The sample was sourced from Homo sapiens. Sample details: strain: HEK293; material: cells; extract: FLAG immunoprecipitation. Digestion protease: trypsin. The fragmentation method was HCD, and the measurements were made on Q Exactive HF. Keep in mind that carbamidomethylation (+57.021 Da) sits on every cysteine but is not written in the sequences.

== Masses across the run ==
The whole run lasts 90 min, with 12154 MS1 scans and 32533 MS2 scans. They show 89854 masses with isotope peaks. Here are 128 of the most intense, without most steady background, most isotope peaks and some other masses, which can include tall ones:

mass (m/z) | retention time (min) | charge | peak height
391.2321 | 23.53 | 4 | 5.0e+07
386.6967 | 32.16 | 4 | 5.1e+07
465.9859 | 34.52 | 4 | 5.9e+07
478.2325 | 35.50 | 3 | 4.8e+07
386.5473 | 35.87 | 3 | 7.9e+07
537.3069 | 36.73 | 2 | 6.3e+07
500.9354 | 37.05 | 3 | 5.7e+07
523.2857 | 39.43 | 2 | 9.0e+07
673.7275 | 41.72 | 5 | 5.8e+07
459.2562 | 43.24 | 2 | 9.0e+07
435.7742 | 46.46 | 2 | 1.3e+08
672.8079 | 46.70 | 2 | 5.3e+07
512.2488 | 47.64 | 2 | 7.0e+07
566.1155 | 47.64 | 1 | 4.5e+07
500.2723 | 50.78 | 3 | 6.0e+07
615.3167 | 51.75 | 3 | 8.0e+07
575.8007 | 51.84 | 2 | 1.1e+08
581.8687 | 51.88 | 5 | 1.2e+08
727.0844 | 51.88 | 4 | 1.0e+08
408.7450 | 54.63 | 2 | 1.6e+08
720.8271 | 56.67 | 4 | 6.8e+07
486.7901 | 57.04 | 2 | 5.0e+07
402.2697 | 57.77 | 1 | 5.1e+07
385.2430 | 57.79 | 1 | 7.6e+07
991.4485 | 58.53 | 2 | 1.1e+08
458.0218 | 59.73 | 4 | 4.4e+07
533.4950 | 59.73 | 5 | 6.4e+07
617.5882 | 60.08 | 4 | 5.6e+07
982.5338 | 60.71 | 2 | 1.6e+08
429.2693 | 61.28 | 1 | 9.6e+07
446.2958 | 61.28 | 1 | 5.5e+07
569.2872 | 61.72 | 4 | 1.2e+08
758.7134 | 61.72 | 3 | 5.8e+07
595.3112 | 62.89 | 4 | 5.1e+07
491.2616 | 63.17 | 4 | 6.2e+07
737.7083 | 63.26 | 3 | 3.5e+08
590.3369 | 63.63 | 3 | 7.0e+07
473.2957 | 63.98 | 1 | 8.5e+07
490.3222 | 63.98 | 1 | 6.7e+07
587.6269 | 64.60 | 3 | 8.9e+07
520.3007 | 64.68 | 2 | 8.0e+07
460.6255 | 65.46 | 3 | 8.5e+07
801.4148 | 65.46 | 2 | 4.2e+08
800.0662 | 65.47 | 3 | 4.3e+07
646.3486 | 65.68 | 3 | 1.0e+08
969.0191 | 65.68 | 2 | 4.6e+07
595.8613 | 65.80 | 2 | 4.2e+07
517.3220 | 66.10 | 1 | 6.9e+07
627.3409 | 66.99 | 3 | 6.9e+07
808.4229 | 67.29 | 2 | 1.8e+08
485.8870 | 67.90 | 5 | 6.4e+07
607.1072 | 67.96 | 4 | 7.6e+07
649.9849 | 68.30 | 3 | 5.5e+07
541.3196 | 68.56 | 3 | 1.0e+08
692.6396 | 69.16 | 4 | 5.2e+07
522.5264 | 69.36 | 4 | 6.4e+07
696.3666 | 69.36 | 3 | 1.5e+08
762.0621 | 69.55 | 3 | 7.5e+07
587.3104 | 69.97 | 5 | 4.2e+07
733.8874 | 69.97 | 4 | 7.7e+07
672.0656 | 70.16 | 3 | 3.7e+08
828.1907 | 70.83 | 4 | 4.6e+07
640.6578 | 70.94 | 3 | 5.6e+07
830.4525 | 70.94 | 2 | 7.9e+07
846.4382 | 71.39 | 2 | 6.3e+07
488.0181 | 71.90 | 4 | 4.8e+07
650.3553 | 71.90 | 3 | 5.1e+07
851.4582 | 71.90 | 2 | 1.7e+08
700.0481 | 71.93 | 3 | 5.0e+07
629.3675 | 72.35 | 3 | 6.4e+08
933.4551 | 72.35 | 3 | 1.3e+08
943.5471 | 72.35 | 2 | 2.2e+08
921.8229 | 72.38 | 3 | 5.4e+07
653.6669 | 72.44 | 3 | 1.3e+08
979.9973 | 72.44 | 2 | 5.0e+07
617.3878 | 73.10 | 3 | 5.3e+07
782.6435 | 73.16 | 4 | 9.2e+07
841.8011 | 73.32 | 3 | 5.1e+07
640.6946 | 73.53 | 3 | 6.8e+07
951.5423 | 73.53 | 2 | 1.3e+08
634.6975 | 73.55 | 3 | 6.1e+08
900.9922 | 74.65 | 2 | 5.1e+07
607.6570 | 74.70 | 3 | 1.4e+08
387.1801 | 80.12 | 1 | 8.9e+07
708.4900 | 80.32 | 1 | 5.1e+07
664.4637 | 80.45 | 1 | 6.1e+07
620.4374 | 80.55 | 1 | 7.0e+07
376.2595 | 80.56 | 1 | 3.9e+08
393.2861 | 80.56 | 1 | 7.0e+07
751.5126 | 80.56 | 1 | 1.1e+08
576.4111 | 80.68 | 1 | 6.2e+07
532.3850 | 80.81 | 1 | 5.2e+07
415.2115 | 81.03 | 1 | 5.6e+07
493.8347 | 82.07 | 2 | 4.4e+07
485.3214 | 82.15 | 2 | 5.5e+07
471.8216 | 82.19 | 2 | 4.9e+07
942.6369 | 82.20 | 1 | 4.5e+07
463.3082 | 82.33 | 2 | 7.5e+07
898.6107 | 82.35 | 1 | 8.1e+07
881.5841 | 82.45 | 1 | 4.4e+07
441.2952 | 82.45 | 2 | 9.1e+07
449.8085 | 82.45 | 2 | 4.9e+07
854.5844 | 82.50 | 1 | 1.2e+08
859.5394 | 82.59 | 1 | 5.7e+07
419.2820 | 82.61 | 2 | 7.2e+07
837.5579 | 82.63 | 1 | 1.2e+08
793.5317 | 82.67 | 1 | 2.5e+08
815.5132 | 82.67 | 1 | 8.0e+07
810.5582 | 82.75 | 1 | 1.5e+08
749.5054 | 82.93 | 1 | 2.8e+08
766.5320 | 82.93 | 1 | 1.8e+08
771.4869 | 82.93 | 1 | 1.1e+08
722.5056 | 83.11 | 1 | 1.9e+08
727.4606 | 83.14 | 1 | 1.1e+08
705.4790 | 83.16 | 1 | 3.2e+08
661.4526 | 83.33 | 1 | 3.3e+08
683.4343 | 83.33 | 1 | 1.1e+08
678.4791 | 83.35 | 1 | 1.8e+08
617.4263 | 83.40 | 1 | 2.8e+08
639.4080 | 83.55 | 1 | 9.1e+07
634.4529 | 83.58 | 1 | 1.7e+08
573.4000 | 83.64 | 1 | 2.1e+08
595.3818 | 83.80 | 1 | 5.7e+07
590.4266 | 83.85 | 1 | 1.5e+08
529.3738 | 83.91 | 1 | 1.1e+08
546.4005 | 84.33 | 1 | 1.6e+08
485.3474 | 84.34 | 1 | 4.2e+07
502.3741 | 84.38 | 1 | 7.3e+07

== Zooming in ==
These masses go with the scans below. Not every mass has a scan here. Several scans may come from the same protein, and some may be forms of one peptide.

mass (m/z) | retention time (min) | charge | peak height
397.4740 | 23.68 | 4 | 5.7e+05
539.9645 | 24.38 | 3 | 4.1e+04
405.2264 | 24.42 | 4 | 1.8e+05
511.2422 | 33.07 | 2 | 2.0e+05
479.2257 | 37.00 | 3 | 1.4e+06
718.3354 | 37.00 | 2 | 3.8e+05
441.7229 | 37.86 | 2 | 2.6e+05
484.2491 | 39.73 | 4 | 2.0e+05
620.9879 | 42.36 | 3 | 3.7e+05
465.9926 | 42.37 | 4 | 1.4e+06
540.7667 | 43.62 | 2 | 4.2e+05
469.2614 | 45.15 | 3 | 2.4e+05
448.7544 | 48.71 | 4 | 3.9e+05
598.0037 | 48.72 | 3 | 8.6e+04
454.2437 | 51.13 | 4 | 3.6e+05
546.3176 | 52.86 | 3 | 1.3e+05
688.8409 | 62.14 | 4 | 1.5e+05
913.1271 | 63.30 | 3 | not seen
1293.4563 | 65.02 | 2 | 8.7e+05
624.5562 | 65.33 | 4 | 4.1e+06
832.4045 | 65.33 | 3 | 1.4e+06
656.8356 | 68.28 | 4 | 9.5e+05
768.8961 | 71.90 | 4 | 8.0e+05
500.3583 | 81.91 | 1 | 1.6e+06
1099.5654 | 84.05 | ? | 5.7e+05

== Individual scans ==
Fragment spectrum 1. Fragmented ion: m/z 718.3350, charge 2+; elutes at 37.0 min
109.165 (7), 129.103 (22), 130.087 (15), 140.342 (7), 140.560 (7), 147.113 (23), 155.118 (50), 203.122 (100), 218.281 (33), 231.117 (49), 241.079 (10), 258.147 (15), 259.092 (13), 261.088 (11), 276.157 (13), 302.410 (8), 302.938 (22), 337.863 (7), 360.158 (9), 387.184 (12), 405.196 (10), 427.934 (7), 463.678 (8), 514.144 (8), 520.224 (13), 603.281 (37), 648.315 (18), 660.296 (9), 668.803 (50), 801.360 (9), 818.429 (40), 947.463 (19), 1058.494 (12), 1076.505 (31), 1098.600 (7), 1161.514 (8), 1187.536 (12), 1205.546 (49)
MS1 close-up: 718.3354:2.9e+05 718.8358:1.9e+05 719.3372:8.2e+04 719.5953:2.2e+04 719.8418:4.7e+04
ID: VMEEEGLKDEEK, 0.99
Identified fragments: 129.103: y1-H2O | 130.087: y1-NH3 | 147.113: y1 | 203.122: a2 | 231.117: b2 | 241.079: internal EE-H2O | 258.147: y2-H2O | 259.092: internal EE | 261.088: internal ME | 276.157: y2 | 360.158: b3 | 387.184: y3-H2O | 405.196: y3 | 520.224: y4 | 603.281: y10²⁺ | 648.315: y5 | 660.296: y11-NH3²⁺ | 668.803: y11²⁺ | 818.429: y7 | 947.463: y8 | 1058.494: y9-H2O | 1076.505: y9 | 1187.536: y10-H2O | 1205.546: y10

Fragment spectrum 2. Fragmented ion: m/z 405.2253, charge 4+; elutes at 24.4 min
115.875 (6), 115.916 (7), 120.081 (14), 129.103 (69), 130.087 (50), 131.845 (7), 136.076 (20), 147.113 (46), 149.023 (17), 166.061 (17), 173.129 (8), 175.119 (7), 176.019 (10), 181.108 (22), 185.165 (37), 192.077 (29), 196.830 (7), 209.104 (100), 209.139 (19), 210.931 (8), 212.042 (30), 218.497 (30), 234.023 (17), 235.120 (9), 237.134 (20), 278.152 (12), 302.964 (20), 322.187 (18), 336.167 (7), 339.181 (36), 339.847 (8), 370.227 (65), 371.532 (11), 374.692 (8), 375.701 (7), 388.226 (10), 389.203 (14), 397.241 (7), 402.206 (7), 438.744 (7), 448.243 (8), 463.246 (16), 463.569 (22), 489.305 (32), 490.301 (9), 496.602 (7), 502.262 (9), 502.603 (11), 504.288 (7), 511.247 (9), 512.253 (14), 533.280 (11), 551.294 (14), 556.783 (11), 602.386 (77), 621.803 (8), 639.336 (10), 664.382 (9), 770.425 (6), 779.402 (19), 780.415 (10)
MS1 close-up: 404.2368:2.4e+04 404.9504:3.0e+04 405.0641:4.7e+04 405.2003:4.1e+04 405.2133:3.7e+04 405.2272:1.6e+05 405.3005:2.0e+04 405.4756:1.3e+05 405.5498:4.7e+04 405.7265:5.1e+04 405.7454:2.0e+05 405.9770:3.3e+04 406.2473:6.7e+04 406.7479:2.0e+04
ID: LVQKKDTGHVYAMK, 0.99
Identified fragments: 129.103: y1-H2O | 130.087: y1-NH3 | 136.076: Y immonium | 147.113: y1 | 185.165: a2 | 278.152: y2 | 374.692: y6²⁺ | 502.262: y13³⁺ | 504.288: b9²⁺ | 511.247: y9²⁺ | 512.253: y4 | 639.336: y11²⁺
Further peaks fit a co-eluting peptide: AHLGTALK/2 at m/z 405.75, with 209.104: b2 | 322.187: b3 | 489.305: y5 | 551.294: b6 | 602.386: y6

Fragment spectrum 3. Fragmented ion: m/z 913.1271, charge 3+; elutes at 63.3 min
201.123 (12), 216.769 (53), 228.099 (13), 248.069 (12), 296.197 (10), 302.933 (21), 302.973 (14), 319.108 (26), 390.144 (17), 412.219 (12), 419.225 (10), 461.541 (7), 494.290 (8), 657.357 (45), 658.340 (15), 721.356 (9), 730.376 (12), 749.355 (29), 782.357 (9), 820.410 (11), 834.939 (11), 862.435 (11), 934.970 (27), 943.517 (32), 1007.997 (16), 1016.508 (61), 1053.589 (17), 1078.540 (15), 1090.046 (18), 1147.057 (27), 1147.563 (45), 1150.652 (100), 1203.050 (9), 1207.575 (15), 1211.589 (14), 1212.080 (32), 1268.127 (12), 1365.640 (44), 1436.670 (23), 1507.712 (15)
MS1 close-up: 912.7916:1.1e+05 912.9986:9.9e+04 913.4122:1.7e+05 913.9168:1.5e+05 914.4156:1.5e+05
ID: VTLENFYSNLIAQHEEREMRQK picked at isotope +2, 0.90
Identified fragments: 201.123: b2 | 296.197: b3-H2O | 721.356: y11²⁺ | 934.970: y15²⁺ | 1007.997: y16-NH3²⁺ | 1016.508: y16²⁺ | 1078.540: b18-H2O²⁺ | 1090.046: y17²⁺ | 1147.057: y18²⁺ | 1147.563: y18²⁺ iso1 | 1203.050: y19-NH3²⁺ | 1211.589: y19²⁺ | 1212.080: y19²⁺ iso1 | 1268.127: y20²⁺

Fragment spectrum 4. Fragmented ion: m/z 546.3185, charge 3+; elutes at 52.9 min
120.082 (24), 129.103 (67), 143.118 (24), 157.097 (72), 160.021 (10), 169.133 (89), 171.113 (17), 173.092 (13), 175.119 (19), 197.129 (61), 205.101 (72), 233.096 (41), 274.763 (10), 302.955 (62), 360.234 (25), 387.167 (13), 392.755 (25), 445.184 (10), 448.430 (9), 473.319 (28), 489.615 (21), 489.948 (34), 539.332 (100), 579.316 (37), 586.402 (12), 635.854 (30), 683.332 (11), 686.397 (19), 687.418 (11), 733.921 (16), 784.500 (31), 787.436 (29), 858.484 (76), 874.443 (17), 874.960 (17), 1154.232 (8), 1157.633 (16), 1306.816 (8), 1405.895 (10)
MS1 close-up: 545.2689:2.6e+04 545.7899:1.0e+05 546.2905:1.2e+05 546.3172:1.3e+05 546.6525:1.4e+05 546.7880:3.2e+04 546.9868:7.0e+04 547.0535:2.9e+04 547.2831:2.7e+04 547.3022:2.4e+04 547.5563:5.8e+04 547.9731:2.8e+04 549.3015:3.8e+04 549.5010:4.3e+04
ID: VAPVINN[+0.9840]GSPTILGKR, 0.75; VAPVIN[+0.9840]NGSPTILGKR, 0.20
Same sequence; the site is what is uncertain.
Identified fragments (best match): 143.118: a2 | 171.113: b2 | 175.119: y1 | 360.234: y3 | 392.755: y7²⁺ | 473.319: y4 | 489.615: y14³⁺ | 489.948: y14³⁺ iso1 | 579.316: y11²⁺ | 586.402: y5 | 635.854: y12²⁺ | 733.921: y14²⁺ | 784.500: y7 | 1157.633: y11

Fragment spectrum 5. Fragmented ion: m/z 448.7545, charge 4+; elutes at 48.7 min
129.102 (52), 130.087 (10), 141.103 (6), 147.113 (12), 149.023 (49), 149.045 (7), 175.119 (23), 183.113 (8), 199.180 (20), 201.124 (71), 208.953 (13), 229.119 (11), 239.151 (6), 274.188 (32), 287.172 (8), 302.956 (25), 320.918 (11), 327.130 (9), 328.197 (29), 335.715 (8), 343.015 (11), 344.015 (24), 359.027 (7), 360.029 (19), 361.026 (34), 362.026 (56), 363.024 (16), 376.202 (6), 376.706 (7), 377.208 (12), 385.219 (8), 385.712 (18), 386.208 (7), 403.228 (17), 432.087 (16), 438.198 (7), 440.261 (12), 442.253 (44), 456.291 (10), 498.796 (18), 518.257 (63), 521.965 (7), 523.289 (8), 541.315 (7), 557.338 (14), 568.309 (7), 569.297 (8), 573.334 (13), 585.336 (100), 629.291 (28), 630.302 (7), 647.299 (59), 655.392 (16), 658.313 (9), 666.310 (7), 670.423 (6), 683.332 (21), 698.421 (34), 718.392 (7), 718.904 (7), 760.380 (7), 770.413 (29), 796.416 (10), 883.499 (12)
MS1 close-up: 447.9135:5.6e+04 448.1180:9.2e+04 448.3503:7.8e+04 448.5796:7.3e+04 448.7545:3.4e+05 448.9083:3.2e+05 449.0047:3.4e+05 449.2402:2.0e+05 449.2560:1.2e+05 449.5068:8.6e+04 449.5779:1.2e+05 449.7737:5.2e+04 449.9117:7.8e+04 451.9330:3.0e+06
ID: DIKPDNLLLDSKGHVK, 0.99
Identified fragments: 129.102: y1-H2O | 130.087: y1-NH3 | 147.113: y1 | 201.124: a2 | 229.119: b2 | 327.130: internal PDN | 328.197: y6²⁺ | 376.706: y7-H2O²⁺ | 385.712: y7²⁺ | 440.261: y4 | 442.253: y8²⁺ | 498.796: y9²⁺ | 521.965: y14³⁺ | 569.297: b5 | 655.392: y6 | 666.310: b6-NH3 | 683.332: b6 | 718.392: y13²⁺ | 770.413: y7 | 796.416: b7 | 883.499: y8

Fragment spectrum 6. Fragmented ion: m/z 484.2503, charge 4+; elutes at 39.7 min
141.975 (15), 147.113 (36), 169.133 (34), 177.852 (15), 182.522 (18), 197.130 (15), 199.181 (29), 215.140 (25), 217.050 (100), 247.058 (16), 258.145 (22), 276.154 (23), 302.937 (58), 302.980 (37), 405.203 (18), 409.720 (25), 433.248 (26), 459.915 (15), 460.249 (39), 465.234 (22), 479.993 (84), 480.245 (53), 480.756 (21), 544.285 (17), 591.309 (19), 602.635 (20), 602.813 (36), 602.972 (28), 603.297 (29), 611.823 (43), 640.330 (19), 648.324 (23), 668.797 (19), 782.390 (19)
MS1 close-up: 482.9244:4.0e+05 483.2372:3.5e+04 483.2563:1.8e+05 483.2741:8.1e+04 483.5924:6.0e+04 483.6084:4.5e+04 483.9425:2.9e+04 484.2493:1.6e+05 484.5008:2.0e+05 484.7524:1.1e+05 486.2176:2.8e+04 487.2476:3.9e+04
Relative to scan 1, this peptide measures about 498.32 Da heavier. The peaks in common include scan 1's y1, y2, y3, y5 and y11²⁺.
ID: KLEKVMEEEGLKDEEK, 0.99
Identified fragments: 147.113: y1 | 258.145: y2-H2O | 276.154: y2 | 405.203: y3 | 409.720: y7²⁺ | 465.234: y8-H2O²⁺ | 479.993: precursor-NH3⁴⁺ | 480.245: precursor-NH3⁴⁺ iso1 | 602.635: y15³⁺ | 602.972: y15³⁺ iso1 | 648.324: y5 | 668.797: y11²⁺ | 782.390: y13²⁺

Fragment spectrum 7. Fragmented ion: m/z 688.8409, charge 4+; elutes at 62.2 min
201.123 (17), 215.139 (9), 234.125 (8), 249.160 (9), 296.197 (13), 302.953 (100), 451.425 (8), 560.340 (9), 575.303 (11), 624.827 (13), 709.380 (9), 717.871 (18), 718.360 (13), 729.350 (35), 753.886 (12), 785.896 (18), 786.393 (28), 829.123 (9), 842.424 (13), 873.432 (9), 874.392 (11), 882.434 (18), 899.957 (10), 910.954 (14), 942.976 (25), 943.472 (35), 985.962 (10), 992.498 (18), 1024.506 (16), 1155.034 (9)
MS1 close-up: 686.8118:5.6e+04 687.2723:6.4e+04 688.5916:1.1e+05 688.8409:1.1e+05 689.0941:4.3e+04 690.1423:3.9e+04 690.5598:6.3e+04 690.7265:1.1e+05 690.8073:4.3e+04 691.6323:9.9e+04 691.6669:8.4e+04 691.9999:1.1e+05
ID: VTLEN[+0.9840]FYSNLIAQHEEREM[+15.9949]RQK, 0.55; VTLENFYSNLIAQHEEREM[+15.9949]RQK picked at isotope +1, 0.20; VTLENFYSN[+0.9840]LIAQHEEREM[+15.9949]RQK, 0.10
The extra dalton could be deamidation or an isotope peak.
Identified fragments (best match): 201.123: b2 | 296.197: b3-H2O | 729.350: y11²⁺ | 785.896: y12²⁺ | 786.393: y12²⁺ iso1 | 842.424: y13²⁺ | 942.976: y15²⁺ | 943.472: y15²⁺ iso1 | 992.498: y7 | 1024.506: y16²⁺

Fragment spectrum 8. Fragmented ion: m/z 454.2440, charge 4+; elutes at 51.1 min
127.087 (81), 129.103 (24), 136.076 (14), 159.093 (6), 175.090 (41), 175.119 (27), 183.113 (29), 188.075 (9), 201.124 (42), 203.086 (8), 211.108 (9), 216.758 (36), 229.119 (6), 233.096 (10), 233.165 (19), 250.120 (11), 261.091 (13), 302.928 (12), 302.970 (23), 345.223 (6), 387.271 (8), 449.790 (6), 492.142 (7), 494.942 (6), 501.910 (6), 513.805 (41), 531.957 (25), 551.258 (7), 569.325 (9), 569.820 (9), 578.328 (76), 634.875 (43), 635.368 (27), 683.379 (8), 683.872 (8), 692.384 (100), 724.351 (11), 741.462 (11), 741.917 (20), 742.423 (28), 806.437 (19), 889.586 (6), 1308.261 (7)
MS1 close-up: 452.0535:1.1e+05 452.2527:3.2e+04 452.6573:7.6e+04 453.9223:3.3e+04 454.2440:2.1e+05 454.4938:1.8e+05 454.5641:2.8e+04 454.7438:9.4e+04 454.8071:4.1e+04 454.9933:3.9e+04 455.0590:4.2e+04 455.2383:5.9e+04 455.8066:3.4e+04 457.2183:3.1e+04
ID: AMEVDIEERPKELVR, 0.99
Identified fragments: 175.090: a2 | 175.119: y1 | 201.124: internal EV-CO | 203.086: b2 | 211.108: internal EV-H2O | 229.119: internal EV | 233.096: internal ME-CO | 261.091: internal ME | 387.271: y3 | 494.942: y12³⁺ | 513.805: y8²⁺ | 569.325: y9-H2O²⁺ | 569.820: y9-NH3²⁺ | 578.328: y9²⁺ | 634.875: y10²⁺ | 683.379: y11-H2O²⁺ | 683.872: y11-NH3²⁺ | 692.384: y11²⁺ | 741.462: y6 | 741.917: y12²⁺ | 742.423: y12²⁺ iso1 | 806.437: y13²⁺

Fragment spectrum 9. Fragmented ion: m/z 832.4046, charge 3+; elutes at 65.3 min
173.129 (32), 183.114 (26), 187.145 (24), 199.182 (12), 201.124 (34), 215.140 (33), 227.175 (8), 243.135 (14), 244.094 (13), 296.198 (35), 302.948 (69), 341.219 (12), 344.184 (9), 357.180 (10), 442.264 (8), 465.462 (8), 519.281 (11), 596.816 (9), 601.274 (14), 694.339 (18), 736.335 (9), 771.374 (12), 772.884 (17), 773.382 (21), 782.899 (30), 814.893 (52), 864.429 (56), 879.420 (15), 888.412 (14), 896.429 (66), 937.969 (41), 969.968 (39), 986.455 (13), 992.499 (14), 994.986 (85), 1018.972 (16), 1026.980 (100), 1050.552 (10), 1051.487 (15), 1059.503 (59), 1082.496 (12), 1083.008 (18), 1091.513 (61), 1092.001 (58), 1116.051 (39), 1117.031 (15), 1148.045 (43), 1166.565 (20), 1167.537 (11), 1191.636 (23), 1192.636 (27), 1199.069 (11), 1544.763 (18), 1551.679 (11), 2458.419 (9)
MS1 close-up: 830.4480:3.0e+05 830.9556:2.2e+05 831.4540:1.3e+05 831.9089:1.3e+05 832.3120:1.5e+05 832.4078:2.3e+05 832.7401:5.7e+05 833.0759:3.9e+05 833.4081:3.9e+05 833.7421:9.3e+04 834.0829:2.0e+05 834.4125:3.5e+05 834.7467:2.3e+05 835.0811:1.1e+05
ID: VTLENFYSNLIAQHEEREM[+15.9949]R, 0.90
Identified fragments: 173.129: a2 | 183.114: b2-H2O | 201.124: b2 | 296.198: b3-H2O | 341.219: internal NLI | 344.184: internal TLE | 357.180: internal LEN | 601.274: y9²⁺ | 736.335: y5 | 771.374: y12²⁺ | 782.899: y13-CH4SO²⁺ | 814.893: y13²⁺ | 864.429: y14-CH4SO²⁺ | 896.429: y14²⁺ | 937.969: y15-CH4SO²⁺ | 969.968: y15²⁺ | 994.986: y16-CH4SO²⁺ | 1026.980: y16²⁺ | 1051.487: b9-NH3 | 1059.503: y17-CH4SO²⁺ | 1082.496: y17-H2O²⁺ | 1083.008: y17-NH3²⁺ | 1091.513: y17²⁺ | 1116.051: y18-CH4SO²⁺ | 1148.045: y18²⁺

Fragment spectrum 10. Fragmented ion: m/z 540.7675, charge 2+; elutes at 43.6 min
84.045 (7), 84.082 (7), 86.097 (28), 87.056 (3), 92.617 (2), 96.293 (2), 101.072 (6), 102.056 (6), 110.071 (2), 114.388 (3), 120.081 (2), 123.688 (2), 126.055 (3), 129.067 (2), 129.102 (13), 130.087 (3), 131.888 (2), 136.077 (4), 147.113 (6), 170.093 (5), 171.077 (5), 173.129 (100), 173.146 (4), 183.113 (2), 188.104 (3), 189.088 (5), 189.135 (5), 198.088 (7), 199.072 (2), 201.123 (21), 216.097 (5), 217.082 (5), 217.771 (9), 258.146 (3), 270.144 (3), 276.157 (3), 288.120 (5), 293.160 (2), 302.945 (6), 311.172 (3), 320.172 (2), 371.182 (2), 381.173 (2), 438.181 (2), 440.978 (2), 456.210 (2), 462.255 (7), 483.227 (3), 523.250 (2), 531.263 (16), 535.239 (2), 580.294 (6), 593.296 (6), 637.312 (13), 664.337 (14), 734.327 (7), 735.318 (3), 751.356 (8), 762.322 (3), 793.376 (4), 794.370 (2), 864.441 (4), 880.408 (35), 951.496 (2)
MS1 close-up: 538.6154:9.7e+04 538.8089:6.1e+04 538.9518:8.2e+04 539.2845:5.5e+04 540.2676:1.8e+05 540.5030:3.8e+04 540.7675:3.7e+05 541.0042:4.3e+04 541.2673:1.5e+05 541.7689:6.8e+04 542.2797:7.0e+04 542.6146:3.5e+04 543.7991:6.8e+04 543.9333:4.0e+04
ID: SLSEAMSVEK, 0.99
Identified fragments: 84.045: E-H2O immonium | 84.082: K-NH3 immonium | 86.097: L/I immonium | 102.056: E immonium | 129.102: y1-H2O | 130.087: y1-NH3 | 147.113: y1 | 173.129: a2 | 183.113: b2-H2O | 189.088: internal SE-CO | 199.072: internal SE-H2O | 201.123: b2 | 217.082: internal SE | 258.146: y2-H2O | 270.144: b3-H2O | 276.157: y2 | 288.120: internal SEA | 462.255: y4 | 593.296: y5 | 664.337: y6 | 793.376: y7 | 880.408: y8

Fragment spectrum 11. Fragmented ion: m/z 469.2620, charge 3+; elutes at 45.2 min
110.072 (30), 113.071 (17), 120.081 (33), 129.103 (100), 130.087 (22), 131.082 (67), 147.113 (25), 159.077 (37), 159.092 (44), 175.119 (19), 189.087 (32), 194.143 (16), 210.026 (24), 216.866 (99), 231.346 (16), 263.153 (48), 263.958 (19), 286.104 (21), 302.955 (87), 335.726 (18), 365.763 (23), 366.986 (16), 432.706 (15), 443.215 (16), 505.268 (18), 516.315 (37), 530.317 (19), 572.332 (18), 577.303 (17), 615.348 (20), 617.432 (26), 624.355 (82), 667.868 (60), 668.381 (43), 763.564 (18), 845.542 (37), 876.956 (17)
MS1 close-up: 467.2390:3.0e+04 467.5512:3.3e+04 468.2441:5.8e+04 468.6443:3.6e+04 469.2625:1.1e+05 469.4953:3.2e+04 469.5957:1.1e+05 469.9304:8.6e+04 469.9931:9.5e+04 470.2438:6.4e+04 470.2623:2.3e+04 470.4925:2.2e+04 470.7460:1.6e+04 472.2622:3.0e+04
ID: ASSEWDIKKLTK, 0.99
Identified fragments: 129.103: y1-H2O | 130.087: y1-NH3 | 131.082: a2 | 147.113: y1 | 159.077: b2 | 159.092: W immonium | 365.763: y6²⁺ | 516.315: y8²⁺ | 572.332: y9-NH3²⁺ | 615.348: y10-H2O²⁺ | 617.432: y5 | 624.355: y10²⁺ | 667.868: y11²⁺ | 845.542: y7

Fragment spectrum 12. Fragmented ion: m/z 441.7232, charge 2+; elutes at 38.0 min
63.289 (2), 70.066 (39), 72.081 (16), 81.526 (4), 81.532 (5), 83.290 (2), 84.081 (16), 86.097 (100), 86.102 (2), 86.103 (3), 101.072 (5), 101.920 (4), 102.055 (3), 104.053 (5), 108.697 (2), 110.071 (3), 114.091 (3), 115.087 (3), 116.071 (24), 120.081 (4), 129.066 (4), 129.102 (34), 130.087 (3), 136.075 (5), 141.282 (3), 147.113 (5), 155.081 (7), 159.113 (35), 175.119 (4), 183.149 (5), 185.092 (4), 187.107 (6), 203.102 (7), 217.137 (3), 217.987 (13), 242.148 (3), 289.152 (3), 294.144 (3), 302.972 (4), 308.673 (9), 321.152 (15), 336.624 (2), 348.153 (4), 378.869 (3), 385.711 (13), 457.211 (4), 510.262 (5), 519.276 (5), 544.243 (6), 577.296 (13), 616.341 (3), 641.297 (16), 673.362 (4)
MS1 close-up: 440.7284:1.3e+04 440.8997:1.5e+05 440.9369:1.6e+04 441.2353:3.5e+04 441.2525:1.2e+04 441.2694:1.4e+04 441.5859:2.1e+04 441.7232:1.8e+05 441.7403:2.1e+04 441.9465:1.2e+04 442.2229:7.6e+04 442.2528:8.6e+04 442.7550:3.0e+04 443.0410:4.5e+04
ID: GAIPSYM[+15.9949]K, 0.99
Identified fragments: 70.066: P immonium | 84.081: K-NH3 immonium | 86.097: L/I immonium | 101.072: a2 | 104.053: M immonium | 129.066: b2 | 129.102: y1-H2O | 130.087: y1-NH3 | 136.075: Y immonium | 147.113: y1 | 185.092: internal PS | 242.148: b3 | 289.152: y5-CH4SO²⁺ | 294.144: y2 | 321.152: y5²⁺ | 348.153: internal PSY | 457.211: y3 | 544.243: y4 | 577.296: y5-CH4SO | 641.297: y5

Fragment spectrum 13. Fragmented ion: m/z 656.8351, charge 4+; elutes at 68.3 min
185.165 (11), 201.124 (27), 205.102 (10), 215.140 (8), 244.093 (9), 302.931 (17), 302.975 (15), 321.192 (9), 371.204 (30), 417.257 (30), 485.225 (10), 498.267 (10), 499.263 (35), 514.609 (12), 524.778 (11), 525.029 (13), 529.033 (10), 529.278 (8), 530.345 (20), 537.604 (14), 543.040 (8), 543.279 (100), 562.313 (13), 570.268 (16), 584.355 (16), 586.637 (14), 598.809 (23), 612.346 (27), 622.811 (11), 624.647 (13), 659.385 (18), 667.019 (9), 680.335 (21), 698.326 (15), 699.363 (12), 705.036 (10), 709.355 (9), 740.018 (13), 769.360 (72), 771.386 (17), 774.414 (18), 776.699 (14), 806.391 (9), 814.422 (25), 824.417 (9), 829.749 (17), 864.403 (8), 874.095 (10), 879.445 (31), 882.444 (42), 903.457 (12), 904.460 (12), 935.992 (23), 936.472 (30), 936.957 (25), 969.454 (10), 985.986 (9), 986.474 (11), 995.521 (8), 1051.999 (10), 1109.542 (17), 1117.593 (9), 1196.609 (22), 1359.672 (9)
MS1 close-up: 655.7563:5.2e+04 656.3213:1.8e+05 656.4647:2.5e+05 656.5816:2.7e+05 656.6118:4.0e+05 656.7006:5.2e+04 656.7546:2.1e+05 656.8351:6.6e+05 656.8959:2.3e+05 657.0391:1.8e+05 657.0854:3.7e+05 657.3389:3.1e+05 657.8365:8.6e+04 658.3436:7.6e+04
ID: VTMTKVTLENFYSNLIAQHEER picked at isotope +1, 0.90
Identified fragments: 201.124: b2 | 498.267: y8²⁺ | 570.268: y4 | 598.809: y10²⁺ | 680.335: y11²⁺ | 698.326: y5 | 769.360: y6 | 806.391: b14-NH3²⁺ | 882.444: y7 | 995.521: y8 | 1117.593: b10 | 1196.609: y10 | 1359.672: y11

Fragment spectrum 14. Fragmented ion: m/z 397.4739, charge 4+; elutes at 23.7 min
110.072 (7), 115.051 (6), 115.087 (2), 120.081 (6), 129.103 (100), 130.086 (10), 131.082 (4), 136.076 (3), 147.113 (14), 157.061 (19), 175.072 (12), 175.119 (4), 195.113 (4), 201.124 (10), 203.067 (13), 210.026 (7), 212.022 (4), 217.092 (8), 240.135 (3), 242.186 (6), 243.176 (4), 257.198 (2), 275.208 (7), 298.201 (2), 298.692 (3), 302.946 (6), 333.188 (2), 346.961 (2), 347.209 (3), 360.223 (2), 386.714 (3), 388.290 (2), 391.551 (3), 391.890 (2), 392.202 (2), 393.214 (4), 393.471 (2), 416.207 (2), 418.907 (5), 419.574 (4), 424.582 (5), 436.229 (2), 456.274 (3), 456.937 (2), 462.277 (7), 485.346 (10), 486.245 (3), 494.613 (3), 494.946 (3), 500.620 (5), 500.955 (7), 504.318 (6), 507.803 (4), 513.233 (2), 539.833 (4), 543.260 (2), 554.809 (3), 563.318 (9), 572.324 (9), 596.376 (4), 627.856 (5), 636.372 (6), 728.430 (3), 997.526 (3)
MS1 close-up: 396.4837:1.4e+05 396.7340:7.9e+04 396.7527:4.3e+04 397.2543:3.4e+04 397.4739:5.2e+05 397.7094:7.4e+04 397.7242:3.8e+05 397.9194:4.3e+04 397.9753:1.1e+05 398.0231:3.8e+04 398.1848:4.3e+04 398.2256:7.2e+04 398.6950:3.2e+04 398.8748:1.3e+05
ID: SDLKESAKDQPLKK, 0.99
Identified fragments: 129.103: y1-H2O | 130.086: y1-NH3 | 147.113: y1 | 175.072: a2 | 203.067: b2 | 243.176: y4²⁺ | 257.198: y2-H2O | 275.208: y2 | 298.692: y5-NH3²⁺ | 346.961: y12⁴⁺ | 347.209: y12⁴⁺ iso1 | 388.290: y3 | 393.214: precursor-NH3⁴⁺ | 424.582: y11³⁺ | 462.277: y12³⁺ | 485.346: y4 | 500.620: y13³⁺ | 500.955: y13³⁺ iso1 | 507.803: y9²⁺ | 543.260: b10-NH3²⁺ | 563.318: y10-H2O²⁺ | 572.324: y10²⁺ | 596.376: y5-NH3 | 627.856: y11-NH3²⁺ | 636.372: y11²⁺ | 728.430: y6

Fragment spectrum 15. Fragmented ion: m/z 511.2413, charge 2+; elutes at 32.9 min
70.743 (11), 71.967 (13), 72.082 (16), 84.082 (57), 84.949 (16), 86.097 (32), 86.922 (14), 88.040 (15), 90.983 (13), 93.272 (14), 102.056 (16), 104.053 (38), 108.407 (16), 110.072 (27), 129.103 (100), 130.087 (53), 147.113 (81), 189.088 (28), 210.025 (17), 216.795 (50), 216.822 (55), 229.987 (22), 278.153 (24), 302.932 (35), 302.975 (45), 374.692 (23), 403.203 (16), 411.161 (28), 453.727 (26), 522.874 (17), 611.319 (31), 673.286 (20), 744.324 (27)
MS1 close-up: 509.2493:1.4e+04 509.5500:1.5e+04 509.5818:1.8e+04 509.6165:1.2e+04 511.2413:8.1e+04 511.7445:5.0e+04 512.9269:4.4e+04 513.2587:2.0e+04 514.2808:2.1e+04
Relative to scan 2, the neutral mass is about 596.40 Da lighter. Recurring here: that scan's y1, y2 and y6²⁺.
ID: DTGHVYAMK, 0.99
Identified fragments: 72.082: V immonium | 84.082: K-NH3 immonium | 88.040: a1 | 104.053: M immonium | 110.072: H immonium | 129.103: y1-H2O | 130.087: y1-NH3 | 147.113: y1 | 189.088: a2 | 278.153: y2 | 374.692: y6²⁺ | 403.203: y7²⁺ | 411.161: b4 | 453.727: y8²⁺ | 611.319: y5 | 673.286: b6 | 744.324: b7

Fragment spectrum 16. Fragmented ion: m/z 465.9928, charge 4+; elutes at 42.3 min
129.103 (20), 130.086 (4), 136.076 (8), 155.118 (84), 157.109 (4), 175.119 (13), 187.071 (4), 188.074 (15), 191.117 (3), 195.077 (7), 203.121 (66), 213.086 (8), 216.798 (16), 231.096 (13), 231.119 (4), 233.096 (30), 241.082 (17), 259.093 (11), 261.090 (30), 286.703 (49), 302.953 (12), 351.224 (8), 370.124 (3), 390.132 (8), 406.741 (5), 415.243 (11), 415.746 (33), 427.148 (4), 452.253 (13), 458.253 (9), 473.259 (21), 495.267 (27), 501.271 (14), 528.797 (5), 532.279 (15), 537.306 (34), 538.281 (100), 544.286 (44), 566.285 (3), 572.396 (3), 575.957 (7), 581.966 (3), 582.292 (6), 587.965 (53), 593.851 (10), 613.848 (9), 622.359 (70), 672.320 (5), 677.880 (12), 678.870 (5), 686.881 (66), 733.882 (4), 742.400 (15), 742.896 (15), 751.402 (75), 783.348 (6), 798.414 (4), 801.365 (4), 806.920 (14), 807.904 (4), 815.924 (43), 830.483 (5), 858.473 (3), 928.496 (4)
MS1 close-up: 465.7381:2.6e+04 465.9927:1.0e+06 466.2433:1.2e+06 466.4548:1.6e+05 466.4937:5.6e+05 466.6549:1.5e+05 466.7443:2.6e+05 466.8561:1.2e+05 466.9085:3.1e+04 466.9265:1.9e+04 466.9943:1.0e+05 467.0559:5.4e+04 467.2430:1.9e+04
Compared with scan 1, this peptide measures about 425.29 Da heavier. Recurring here: scan 1's b2. Moved by the same mass, divided by the ion's charge: scan 1's y1 to 572.396 (y4 here), y3 to 830.483 (y6 here), y10²⁺ to 815.924 (y13²⁺ here).
ID: VMEEEGLKDEEKRLR, 0.99
Identified fragments: 157.109: y1-H2O | 175.119: y1 | 187.071: internal EG | 203.121: a2 | 231.096: internal EE-CO | 231.119: b2 | 233.096: internal ME-CO | 241.082: internal EE-H2O | 259.093: internal EE | 261.090: internal ME | 286.703: y4²⁺ | 351.224: y5²⁺ | 390.132: internal MEE | 406.741: y6-H2O²⁺ | 415.243: y10³⁺ | 415.746: y6²⁺ | 458.253: y11³⁺ | 473.259: y7²⁺ | 501.271: y12³⁺ | 528.797: y8-NH3²⁺ | 537.306: y8²⁺ | 544.286: y13³⁺ | 572.396: y4 | 587.965: y14³⁺ | 593.851: y9²⁺ | 613.848: y10-NH3²⁺ | 622.359: y10²⁺ | 677.880: y11-H2O²⁺ | 686.881: y11²⁺ | 742.400: y12-H2O²⁺ | 742.896: y12-NH3²⁺ | 751.402: y12²⁺ | 806.920: y13-H2O²⁺ | 815.924: y13²⁺ | 830.483: y6

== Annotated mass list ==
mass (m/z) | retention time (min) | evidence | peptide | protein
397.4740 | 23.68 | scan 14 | SDLKESAKDQPLKK | AKAP11
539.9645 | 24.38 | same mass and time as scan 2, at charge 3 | LVQKKDTGHVYAMK | STK38
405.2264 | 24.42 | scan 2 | LVQKKDTGHVYAMK | STK38
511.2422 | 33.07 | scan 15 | DTGHVYAMK | STK38
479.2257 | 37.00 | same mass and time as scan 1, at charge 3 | VMEEEGLKDEEK | STK38
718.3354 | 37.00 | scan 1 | VMEEEGLKDEEK | STK38
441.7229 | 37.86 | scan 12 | GAIPSYM[+15.9949]K | STK38
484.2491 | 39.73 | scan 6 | KLEKVMEEEGLKDEEK | STK38
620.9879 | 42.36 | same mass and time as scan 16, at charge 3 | VMEEEGLKDEEKRLR | STK38
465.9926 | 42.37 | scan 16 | VMEEEGLKDEEKRLR | STK38
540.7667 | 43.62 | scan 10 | SLSEAMSVEK | CDC73
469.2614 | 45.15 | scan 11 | ASSEWDIKKLTK | AKAP11
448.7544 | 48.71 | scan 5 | DIKPDNLLLDSKGHVK | STK38
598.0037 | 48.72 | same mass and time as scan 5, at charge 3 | DIKPDNLLLDSKGHVK | STK38
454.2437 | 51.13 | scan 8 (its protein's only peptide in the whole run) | AMEVDIEERPKELVR | NOP16 (rests on one peptide)
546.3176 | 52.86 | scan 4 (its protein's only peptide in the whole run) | VAPVINN[+0.9840]GSPTILGKR (site uncertain) | MTA1 (rests on one peptide)
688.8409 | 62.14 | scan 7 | VTLEN[+0.9840]FYSNLIAQHEEREM[+15.9949]RQK (uncertain) | STK38
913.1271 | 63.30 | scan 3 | VTLENFYSNLIAQHEEREMRQK picked at isotope +2 | STK38
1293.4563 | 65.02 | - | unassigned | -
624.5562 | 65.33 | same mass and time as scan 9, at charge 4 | VTLENFYSNLIAQHEEREM[+15.9949]R | STK38
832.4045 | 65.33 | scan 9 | VTLENFYSNLIAQHEEREM[+15.9949]R | STK38
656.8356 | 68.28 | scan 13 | VTMTKVTLENFYSNLIAQHEER picked at isotope +1 | STK38
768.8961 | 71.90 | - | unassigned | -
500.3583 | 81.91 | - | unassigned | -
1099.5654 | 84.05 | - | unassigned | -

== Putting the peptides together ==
- Scans 1, 2, 3, 5, 6, 7, 9, 12, 13, 15 and 16: 10 peptides of Serine/threonine-protein kinase 38 (STK38, Q15208). These scans cover residues 20-65, 105-118, 212-227 and 455-462 of its 465 residues.
- Scans 11 and 14: 2 peptides of A-kinase anchor protein 11 (AKAP11, Q9UKA4). These scans cover residues 1034-1047 and 1111-1122 of its 1901 residues.